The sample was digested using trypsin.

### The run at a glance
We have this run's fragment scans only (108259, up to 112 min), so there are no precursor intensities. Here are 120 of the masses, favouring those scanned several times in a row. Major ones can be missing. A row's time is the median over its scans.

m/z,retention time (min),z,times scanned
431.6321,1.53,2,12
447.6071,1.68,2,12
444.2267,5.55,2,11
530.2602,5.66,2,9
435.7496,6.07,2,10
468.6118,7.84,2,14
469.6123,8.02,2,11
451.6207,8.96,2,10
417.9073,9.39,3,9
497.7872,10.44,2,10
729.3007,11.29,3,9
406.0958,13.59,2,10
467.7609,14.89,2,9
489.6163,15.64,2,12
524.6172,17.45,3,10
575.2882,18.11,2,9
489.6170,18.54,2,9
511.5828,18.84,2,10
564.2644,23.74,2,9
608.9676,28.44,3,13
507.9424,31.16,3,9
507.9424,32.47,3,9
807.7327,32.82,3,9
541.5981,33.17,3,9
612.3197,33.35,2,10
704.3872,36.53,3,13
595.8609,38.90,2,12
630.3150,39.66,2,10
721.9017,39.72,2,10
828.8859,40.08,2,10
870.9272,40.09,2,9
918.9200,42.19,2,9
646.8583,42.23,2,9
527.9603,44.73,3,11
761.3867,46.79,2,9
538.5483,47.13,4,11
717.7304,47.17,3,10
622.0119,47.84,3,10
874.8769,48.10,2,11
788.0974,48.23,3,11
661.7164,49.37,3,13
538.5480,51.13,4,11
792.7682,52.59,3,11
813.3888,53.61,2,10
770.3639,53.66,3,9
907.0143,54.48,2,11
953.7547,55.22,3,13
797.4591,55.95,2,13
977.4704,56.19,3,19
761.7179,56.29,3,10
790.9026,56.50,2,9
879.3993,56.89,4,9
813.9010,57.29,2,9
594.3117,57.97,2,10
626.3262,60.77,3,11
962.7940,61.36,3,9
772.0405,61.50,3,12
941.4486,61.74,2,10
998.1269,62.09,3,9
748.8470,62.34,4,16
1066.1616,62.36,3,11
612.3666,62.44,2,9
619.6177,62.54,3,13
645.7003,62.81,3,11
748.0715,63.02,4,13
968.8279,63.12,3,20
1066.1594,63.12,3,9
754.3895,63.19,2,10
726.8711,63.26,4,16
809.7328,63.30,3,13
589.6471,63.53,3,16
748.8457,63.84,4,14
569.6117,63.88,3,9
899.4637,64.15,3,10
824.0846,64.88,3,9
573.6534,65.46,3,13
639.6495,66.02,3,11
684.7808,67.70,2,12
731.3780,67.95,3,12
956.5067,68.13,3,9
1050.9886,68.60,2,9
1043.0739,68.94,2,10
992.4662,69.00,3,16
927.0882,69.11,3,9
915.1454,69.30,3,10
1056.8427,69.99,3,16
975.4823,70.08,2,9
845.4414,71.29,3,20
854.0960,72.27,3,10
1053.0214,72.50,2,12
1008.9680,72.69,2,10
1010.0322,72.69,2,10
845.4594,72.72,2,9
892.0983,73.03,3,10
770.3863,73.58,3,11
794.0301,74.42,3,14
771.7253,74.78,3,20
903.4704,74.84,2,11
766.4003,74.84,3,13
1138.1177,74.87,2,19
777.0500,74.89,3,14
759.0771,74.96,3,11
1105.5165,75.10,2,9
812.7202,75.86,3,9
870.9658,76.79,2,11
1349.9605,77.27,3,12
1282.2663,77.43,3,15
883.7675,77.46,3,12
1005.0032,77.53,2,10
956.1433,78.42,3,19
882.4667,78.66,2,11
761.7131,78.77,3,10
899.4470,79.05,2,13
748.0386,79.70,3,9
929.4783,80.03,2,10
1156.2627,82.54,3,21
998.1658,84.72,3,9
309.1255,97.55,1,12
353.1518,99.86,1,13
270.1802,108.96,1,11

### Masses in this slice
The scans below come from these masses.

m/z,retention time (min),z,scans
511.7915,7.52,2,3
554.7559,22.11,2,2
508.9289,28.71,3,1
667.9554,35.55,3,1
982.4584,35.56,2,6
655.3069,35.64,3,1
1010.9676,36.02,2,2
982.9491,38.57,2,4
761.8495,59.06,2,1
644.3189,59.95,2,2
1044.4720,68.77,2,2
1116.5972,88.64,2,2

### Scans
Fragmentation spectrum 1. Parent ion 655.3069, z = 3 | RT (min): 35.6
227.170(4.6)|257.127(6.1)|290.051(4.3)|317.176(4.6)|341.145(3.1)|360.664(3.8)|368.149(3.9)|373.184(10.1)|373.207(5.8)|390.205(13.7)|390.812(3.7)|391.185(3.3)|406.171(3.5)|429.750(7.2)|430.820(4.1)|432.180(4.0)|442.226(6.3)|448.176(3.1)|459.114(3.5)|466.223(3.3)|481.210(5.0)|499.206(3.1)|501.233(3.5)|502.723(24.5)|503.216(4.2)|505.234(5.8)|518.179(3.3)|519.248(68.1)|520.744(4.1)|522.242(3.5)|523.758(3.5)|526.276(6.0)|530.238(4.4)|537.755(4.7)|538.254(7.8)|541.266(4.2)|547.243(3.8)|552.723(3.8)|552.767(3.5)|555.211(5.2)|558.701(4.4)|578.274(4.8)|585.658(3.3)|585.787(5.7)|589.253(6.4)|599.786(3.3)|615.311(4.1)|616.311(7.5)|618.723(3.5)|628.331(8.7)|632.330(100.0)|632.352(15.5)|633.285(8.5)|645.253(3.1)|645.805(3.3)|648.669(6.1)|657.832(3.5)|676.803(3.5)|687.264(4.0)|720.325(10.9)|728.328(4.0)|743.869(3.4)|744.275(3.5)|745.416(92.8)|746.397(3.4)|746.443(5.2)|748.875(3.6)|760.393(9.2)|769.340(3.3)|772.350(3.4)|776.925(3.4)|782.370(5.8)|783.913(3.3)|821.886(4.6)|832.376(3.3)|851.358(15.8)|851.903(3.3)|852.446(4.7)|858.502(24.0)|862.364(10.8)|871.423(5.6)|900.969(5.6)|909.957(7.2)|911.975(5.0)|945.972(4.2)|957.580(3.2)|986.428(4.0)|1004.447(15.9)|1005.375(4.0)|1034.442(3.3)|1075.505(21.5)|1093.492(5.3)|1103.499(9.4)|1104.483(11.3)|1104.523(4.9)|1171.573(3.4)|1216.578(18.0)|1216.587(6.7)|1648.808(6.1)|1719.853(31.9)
Interpretation: AANAGGVATSALEMSQNSER
Confidence: high
Lower-ranked matches: none
Fragment ions:
257.127 b3
360.664 y6(2+)
368.149 b5-17
373.184 y3-18
391.185 y3
505.234 y4
538.254 y9-18(2+)
541.266 b7
547.243 y9(2+)
633.285 y5
676.803 y12(2+)
720.325 y6
782.370 b10-18
851.358 y7
871.423 b11
1093.492 y9

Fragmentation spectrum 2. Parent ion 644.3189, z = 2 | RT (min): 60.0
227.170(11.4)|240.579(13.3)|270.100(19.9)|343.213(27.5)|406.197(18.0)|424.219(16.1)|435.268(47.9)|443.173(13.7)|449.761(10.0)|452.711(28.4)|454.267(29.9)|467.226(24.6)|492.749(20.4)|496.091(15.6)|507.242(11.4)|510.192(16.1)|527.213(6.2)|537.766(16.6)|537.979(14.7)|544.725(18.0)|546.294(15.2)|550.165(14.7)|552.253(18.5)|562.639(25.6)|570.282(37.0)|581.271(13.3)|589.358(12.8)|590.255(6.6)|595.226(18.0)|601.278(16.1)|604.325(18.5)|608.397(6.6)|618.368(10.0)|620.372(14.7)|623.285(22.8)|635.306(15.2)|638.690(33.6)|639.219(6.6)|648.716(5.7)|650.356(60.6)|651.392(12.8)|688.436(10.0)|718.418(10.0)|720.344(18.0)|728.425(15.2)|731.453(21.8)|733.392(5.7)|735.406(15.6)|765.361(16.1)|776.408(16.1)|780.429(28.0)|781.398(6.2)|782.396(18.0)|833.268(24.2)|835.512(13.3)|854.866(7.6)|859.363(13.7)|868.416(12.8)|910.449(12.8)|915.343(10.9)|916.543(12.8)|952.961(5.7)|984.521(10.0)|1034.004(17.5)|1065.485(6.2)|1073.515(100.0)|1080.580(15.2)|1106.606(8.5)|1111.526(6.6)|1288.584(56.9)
Interpretation: TIYEMSQLFR
Confidence: very high
Lower-ranked matches: none
Fragment ions:
406.197 IYE internal
435.268 y3
507.242 b4
546.294 y4-17
635.306 precursor-18(2+)
650.356 y5
781.398 y6
910.449 y7
1073.515 y8

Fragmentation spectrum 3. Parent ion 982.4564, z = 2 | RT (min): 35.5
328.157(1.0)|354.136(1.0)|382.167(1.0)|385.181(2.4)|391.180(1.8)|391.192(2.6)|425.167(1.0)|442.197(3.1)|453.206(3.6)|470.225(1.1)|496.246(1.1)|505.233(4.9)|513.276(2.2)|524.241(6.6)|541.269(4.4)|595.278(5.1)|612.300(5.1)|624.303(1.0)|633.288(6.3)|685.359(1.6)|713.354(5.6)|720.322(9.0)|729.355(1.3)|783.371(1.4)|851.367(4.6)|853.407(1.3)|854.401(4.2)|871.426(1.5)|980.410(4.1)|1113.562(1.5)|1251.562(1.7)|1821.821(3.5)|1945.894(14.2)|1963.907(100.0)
The same neutral mass as scan 1, at another charge and at about the same time. The peaks in common include that scan's b7, b11, y3, y4, y5, y6 and y7.
Interpretation: AANAGGVATSALEMSQNSER
Confidence: very high
Lower-ranked matches: none
Fragment ions:
328.157 b4
385.181 b5
391.192 y3
442.197 b6
505.233 y4
513.276 a7
524.241 b7-17
541.269 b7
595.278 b8-17
612.300 b8
633.288 y5
685.359 a9
713.354 b9
720.322 y6
783.371 b10-17
851.367 y7
853.407 b11-18
854.401 y17(2+)
871.426 b11
980.410 y8
1113.562 b13
1251.562 y11
1821.821 y18
1963.907 precursor

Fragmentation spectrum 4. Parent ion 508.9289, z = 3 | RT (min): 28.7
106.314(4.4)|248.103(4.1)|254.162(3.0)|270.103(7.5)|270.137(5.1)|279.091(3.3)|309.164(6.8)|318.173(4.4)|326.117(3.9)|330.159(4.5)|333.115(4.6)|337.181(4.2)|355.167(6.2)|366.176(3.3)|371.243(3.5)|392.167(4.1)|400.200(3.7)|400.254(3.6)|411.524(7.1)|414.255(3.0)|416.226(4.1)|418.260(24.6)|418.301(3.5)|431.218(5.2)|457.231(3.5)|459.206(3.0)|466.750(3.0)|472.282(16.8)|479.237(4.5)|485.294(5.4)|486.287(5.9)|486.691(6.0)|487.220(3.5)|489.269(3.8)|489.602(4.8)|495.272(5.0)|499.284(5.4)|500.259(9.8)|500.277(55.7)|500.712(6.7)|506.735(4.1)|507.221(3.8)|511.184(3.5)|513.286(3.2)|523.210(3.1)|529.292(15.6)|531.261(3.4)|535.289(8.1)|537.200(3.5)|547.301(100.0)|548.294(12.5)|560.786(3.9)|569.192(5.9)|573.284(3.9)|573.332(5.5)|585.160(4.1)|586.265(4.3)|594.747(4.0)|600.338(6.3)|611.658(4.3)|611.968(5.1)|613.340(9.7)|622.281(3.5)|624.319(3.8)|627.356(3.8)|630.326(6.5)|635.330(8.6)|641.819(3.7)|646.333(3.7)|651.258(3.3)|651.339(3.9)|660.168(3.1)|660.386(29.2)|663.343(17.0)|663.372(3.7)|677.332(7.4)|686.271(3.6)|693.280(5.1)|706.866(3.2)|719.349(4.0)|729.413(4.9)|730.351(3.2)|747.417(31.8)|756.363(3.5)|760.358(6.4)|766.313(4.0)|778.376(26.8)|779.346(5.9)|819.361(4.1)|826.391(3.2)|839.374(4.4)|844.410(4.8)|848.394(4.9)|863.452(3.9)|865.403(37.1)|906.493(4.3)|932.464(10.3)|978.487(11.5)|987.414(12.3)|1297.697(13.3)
Interpretation: IRTEYDSIEGTIK
Confidence: very high
Lower-ranked matches: none
Fragment ions:
371.243 b3
400.254 y4-18
418.260 y4
472.282 a4
500.277 b4
529.292 y5-18
547.301 y5
660.386 y6
663.343 b5
729.413 y7-18
747.417 y7
760.358 b6-18
778.376 b6
848.394 b7-17
865.403 b7
978.487 b8

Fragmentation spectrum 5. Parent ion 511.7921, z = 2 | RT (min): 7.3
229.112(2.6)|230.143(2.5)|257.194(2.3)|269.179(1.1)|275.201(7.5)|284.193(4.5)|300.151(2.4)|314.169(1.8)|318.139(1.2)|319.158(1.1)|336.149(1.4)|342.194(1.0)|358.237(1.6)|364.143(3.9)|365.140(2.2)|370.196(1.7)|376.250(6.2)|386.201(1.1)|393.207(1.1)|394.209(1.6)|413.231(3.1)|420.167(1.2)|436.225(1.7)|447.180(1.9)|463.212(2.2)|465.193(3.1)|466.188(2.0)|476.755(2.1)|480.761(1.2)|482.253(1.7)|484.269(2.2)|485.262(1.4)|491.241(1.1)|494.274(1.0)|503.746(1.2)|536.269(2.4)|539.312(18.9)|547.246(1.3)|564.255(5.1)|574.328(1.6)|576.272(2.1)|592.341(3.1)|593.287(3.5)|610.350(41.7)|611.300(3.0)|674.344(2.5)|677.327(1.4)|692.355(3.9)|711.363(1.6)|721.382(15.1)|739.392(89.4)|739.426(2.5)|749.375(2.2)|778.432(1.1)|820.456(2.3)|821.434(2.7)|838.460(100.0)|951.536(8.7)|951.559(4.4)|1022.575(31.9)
Interpretation: ALVEAYTKK
Confidence: very high
Lower-ranked matches: none
Fragment ions:
257.194 y2-18
275.201 y2
284.193 b3
300.151 VEA internal
318.139 AYT-18 internal
336.149 AYT internal
358.237 y3-18
364.143 EAY internal
370.196 y6(2+)
376.250 y3
393.207 YTK internal
413.231 b4
463.212 VEAY internal
465.193 EAYT internal
484.269 b5
539.312 y4
592.341 y5-18
610.350 y5
721.382 y6-18
739.392 y6
820.456 y7-18
821.434 y7-17
838.460 y7
951.559 y8
1022.575 precursor

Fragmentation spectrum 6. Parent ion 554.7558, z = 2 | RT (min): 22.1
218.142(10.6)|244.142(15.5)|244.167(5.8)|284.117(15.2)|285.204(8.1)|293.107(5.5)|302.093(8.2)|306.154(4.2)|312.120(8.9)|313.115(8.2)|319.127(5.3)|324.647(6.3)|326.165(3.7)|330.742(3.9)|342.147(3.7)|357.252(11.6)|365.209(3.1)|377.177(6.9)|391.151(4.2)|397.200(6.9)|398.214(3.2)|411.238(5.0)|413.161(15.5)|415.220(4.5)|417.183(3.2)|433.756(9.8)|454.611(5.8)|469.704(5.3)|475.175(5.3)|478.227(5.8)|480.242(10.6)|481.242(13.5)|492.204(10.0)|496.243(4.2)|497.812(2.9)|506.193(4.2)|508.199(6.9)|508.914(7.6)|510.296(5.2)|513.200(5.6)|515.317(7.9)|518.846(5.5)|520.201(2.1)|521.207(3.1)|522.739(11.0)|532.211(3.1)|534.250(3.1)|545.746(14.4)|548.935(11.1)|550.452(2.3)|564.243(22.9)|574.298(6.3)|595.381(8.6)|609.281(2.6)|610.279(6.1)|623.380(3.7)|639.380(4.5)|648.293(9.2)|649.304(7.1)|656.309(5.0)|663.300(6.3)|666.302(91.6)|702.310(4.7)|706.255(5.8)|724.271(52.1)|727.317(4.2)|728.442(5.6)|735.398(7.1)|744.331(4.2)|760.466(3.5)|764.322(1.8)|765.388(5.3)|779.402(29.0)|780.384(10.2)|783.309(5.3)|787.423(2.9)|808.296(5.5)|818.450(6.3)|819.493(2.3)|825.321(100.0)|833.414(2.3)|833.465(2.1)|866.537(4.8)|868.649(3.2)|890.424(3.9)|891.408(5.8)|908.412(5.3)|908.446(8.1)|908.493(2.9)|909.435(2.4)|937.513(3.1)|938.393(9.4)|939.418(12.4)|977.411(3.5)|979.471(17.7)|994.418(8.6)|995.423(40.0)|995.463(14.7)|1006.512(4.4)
Interpretation: IGITC(cam)EEMR
Confidence: high
Lower-ranked matches: none
Fragment ions:
306.154 y2
413.161 y6(2+)
417.183 y3-18
469.704 y7(2+)
545.746 precursor-18(2+)
564.243 y4
656.309 b6-18
706.255 y5-18
724.271 y5
808.296 y6-17
825.321 y6
938.393 y7
977.411 y8-18
995.423 y8

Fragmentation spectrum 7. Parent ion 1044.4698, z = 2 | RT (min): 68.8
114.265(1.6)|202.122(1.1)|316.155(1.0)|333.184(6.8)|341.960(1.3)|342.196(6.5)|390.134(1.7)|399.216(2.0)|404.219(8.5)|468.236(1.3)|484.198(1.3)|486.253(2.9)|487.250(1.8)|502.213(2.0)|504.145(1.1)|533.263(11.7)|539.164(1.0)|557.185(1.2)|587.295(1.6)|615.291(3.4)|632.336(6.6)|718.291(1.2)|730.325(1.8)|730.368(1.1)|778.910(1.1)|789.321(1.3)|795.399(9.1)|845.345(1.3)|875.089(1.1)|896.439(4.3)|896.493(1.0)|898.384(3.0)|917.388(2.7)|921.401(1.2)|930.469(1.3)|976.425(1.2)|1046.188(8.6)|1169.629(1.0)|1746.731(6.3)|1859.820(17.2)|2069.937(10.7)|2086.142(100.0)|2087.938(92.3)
Interpretation: DLLGSEDDAEFTYVEAASR
Confidence: very high
Lower-ranked matches: none
Fragment ions:
316.155 y3-17
333.184 y3
342.196 b3
399.216 b4
404.219 y4
468.236 b5-18
486.253 b5
533.263 y5
587.295 a6
615.291 b6
632.336 y6
730.325 b7
795.399 y7
845.345 b8
896.439 y8
898.384 b9-18
921.401 y17-18(2+)
1746.731 y16
1859.820 y17

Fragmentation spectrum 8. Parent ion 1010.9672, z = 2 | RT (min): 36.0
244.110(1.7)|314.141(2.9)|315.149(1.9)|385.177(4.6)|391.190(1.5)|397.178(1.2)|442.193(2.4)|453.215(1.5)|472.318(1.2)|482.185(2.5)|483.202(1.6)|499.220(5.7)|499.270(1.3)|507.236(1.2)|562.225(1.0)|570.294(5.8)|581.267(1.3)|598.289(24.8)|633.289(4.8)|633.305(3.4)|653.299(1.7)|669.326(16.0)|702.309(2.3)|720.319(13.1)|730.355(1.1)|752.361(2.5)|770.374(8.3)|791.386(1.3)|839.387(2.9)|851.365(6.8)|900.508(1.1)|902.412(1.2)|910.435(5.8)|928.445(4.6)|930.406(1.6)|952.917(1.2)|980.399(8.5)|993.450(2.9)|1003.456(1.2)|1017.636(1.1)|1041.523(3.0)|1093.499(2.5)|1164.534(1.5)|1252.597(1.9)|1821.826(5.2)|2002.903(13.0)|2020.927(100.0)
Against scan 1, this peptide measures about 57.02 Da heavier. The peaks in common include that scan's y3, y5, y6, y7 and y9. Moved by the same mass: scan 1's b3 to 314.141, b7 to 598.289, b11 to 928.445.
Interpretation: (cam)-AANAGGVATSALEMSQNSER
Confidence: moderate
Lower-ranked matches: none
Fragment ions:
314.141 b3
385.177 b4
391.190 y3
442.193 b5
499.220 b6
570.294 a7
581.267 b7-17
598.289 b7
633.289 y5
669.326 b8
702.309 y6-18
720.319 y6
752.361 b9-18
770.374 b9
839.387 b10-18
851.365 y7
902.412 y18-18(2+)
910.435 b11-18
928.445 b11
980.399 y8
1041.523 b12
1093.499 y9
1164.534 y10
1821.826 y18
2020.927 precursor

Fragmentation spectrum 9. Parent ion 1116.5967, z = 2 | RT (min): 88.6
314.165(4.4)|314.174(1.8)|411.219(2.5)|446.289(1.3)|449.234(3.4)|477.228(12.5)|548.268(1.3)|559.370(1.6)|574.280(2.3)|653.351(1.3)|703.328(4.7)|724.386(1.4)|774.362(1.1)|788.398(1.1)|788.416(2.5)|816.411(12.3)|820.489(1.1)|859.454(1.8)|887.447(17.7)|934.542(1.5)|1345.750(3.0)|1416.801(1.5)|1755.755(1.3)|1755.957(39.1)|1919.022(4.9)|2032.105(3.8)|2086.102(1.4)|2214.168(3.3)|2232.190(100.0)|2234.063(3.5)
Interpretation: AELYPEIAPNTVNNFISLVK
Confidence: very high
Lower-ranked matches: none
Fragment ions:
314.174 b3
446.289 y4
477.228 b4
559.370 y5
574.280 b5
703.328 b6
788.416 a7
816.411 b7
820.489 y7
859.454 a8
887.447 b8
934.542 y8
1345.750 y12
1416.801 y13
1755.957 y16
1919.022 y17
2032.105 y18
2086.102 b19
2232.190 precursor

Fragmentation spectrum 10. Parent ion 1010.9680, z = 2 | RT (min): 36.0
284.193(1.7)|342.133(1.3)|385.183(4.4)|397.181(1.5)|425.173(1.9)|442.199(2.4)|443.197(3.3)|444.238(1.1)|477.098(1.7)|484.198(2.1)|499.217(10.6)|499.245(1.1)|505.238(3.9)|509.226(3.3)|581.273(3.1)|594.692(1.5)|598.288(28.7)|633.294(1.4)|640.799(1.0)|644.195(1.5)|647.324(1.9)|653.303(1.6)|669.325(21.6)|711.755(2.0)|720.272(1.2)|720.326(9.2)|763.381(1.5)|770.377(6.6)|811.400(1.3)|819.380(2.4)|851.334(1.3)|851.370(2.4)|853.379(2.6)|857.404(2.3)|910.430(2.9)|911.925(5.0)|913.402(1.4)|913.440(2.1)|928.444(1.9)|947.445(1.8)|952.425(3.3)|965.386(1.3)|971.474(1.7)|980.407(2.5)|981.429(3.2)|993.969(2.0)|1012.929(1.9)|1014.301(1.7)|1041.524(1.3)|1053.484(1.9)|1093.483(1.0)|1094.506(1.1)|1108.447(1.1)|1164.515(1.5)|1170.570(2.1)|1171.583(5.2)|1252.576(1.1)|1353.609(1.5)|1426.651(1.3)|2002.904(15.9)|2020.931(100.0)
Compared with scan 1, the neutral mass is about 57.02 Da heavier. Recurring here: scan 1's y4, y5, y6, y7 and y9. Moved by the same mass: scan 1's b7 to 598.288, b11 to 928.444.
Interpretation: (cam)-AANAGGVATSALEMSQNSER
Confidence: moderate
Lower-ranked matches: none
Fragment ions:
385.183 b4
425.173 b5-17
442.199 b5
499.217 b6
505.238 y4
581.273 b7-17
598.288 b7
633.294 y5
669.325 b8
720.326 y6
770.377 b9
851.370 y7
857.404 b10
910.430 b11-18
928.444 b11
980.407 y8
1041.524 b12
1093.483 y9
1164.515 y10
1170.570 b13
2020.931 precursor

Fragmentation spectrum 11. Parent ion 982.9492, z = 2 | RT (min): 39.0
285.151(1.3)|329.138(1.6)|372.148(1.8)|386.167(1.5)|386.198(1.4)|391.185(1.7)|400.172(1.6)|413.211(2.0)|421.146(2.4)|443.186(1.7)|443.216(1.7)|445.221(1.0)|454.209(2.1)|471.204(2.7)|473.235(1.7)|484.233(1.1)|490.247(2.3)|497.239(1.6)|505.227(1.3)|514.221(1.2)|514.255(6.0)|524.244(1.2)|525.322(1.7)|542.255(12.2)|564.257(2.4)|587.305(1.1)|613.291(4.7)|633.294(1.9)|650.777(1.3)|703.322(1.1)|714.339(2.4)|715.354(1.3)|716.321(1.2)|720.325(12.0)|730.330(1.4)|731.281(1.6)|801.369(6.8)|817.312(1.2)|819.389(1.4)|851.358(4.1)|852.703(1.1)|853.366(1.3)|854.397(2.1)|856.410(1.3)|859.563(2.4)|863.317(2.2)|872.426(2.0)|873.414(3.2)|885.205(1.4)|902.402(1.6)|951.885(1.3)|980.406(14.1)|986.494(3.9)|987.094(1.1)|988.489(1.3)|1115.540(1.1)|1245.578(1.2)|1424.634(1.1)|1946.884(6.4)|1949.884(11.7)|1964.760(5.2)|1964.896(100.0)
Against scan 1, this peptide measures about 0.98 Da heavier. Recurring here: that scan's y5, y6 and y7. Moved by the same mass: scan 1's b7 to 542.255.
Interpretation: AAN(deam)AGGVATSALEMSQNSER
Confidence: high
Lower-ranked matches: none
Fragment ions:
386.167 b5
443.186 b6
524.244 b7-18
542.255 b7
613.291 b8
633.294 y5
703.322 y13-18(2+)
714.339 b9
720.325 y6
801.369 b10
851.358 y7
854.397 y17(2+)
980.406 y8
1245.578 b14
1964.896 precursor

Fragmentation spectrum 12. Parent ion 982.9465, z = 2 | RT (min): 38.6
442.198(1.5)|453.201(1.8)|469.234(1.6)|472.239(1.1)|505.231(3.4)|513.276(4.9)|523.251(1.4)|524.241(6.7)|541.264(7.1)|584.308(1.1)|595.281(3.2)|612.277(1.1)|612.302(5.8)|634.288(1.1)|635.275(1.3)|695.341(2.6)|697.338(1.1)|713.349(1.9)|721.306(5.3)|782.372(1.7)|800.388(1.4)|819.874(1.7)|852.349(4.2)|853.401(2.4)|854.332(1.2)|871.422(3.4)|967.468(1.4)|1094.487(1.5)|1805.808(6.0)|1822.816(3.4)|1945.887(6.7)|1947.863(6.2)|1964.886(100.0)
Relative to scan 1, the neutral mass is about 0.98 Da heavier. Recurring here: scan 1's b7, b11 and y4. Shifted by that mass: scan 1's y6 to 721.306, y7 to 852.349, y9 to 1094.487.
Interpretation: AANAGGVATSALEMSQ(deam)NSER
Confidence: high
Lower-ranked matches: AANAGGVATSALEMSQN(deam)SER (very low)
The fragments leave the site open.
Fragment ions under the best match:
442.198 b6
505.231 y4
513.276 a7
523.251 b7-18
524.241 b7-17
541.264 b7
584.308 a8
595.281 b8-17
612.302 b8
634.288 y5
695.341 b9-18
713.349 b9
721.306 y6
782.372 b10-18
800.388 b10
852.349 y7
853.401 b11-18
871.422 b11
967.468 b12-17
1094.487 y9
1805.808 y18-17
1822.816 y18
1964.886 precursor

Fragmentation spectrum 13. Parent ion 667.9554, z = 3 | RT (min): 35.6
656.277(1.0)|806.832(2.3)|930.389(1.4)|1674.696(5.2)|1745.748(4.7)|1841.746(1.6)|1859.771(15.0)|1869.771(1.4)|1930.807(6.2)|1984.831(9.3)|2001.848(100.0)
Interpretation: AANAGGVATSALEMSQNSER and a calcium ion in place of two protons (+37.947 Da), position not fixed by the fragments
Confidence: low
Lower-ranked matches: none
Fragment ions:
930.389 y18(2+)
1674.696 y16
1841.746 y18-18
1859.771 y18
1930.807 y19
2001.848 precursor

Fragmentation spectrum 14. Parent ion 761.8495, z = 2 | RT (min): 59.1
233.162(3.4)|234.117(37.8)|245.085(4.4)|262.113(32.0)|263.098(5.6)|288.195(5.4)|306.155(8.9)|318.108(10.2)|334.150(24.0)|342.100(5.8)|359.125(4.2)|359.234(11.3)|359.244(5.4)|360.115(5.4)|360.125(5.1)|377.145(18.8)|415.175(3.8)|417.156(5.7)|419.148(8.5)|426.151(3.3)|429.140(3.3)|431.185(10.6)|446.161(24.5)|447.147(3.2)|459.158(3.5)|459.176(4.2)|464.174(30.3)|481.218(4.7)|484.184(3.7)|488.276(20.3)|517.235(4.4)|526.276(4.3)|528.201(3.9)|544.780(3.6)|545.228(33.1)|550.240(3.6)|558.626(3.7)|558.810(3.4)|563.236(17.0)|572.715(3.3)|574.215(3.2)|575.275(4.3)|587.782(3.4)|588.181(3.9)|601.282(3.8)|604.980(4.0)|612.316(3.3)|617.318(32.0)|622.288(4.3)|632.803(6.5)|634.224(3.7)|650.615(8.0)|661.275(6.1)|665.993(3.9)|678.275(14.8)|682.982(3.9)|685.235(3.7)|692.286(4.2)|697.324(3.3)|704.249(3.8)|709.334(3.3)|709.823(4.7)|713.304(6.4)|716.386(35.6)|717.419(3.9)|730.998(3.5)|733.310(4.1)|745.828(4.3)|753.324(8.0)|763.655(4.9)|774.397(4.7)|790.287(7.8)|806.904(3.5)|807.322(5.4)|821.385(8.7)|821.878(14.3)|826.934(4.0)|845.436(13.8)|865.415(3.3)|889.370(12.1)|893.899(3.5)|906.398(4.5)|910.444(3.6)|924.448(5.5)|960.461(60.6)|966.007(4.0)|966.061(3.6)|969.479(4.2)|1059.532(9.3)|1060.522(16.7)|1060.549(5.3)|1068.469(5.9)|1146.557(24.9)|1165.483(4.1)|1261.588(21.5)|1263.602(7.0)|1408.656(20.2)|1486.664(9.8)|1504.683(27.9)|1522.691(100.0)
Interpretation: NFDSVDEVEEALR
Confidence: very high
Lower-ranked matches: none
Fragment ions:
359.244 y3
360.115 b3-17
377.145 b3
446.161 b4-18
447.147 b4-17
464.174 b4
488.276 y4
545.228 b5-18
563.236 b5
617.318 y5
622.288 y11-18(2+)
678.275 b6
716.386 y6
790.287 b7-17
807.322 b7
845.436 y7
889.370 b8-17
906.398 b8
960.461 y8
1059.532 y9
1146.557 y10
1261.588 y11
1408.656 y12
1522.691 precursor

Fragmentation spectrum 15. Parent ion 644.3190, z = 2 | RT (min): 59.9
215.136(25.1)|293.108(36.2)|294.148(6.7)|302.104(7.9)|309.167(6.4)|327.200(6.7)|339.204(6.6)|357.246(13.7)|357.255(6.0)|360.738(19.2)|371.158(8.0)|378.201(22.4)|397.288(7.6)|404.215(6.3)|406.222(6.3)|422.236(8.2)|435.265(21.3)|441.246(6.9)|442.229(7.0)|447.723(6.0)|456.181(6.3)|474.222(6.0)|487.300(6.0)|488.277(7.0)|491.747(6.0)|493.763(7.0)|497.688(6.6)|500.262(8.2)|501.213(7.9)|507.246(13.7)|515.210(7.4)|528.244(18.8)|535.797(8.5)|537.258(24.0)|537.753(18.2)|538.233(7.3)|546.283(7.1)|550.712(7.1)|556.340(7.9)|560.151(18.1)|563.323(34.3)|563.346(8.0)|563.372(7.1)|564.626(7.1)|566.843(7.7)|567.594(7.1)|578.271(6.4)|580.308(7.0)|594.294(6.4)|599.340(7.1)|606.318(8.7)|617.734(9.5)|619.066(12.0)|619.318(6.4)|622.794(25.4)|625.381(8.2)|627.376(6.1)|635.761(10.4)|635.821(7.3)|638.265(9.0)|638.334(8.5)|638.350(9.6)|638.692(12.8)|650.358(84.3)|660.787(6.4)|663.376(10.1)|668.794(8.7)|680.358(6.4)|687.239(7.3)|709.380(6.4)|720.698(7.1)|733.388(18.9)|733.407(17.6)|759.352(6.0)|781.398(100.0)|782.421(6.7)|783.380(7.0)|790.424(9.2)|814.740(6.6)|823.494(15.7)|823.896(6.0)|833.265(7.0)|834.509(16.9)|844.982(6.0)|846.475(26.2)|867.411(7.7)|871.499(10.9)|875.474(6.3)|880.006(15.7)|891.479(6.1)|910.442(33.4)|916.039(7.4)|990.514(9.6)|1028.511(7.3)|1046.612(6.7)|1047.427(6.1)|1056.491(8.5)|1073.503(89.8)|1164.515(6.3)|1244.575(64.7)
Same precursor as scan 2 and at about the same time. Shared peaks include scan 2's b4, y3, y5, y6, y7 and y8.
Interpretation: TIYEMSQLFR
Confidence: very high
Lower-ranked matches: none
Fragment ions:
215.136 b2
378.201 b3
435.265 y3
507.246 b4
528.244 y8-18(2+)
537.258 y8(2+)
563.323 y4
635.821 precursor-17(2+)
650.358 y5
781.398 y6
910.442 y7
1056.491 y8-17
1073.503 y8

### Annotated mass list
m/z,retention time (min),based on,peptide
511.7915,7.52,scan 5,ALVEAYTKK
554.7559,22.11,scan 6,IGITC(cam)EEMR
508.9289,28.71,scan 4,IRTEYDSIEGTIK
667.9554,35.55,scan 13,"AANAGGVATSALEMSQNSER, carrying a calcium ion in place of two protons (+37.947 Da) at an undetermined site (only a guess)"
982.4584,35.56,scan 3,AANAGGVATSALEMSQNSER
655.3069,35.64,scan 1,AANAGGVATSALEMSQNSER
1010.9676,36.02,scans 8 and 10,(cam)-AANAGGVATSALEMSQNSER (uncertain)
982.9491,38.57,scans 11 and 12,AAN(deam)AGGVATSALEMSQNSER
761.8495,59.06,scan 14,NFDSVDEVEEALR
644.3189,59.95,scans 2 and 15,TIYEMSQLFR
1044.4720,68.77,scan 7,DLLGSEDDAEFTYVEAASR
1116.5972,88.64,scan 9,AELYPEIAPNTVNNFISLVK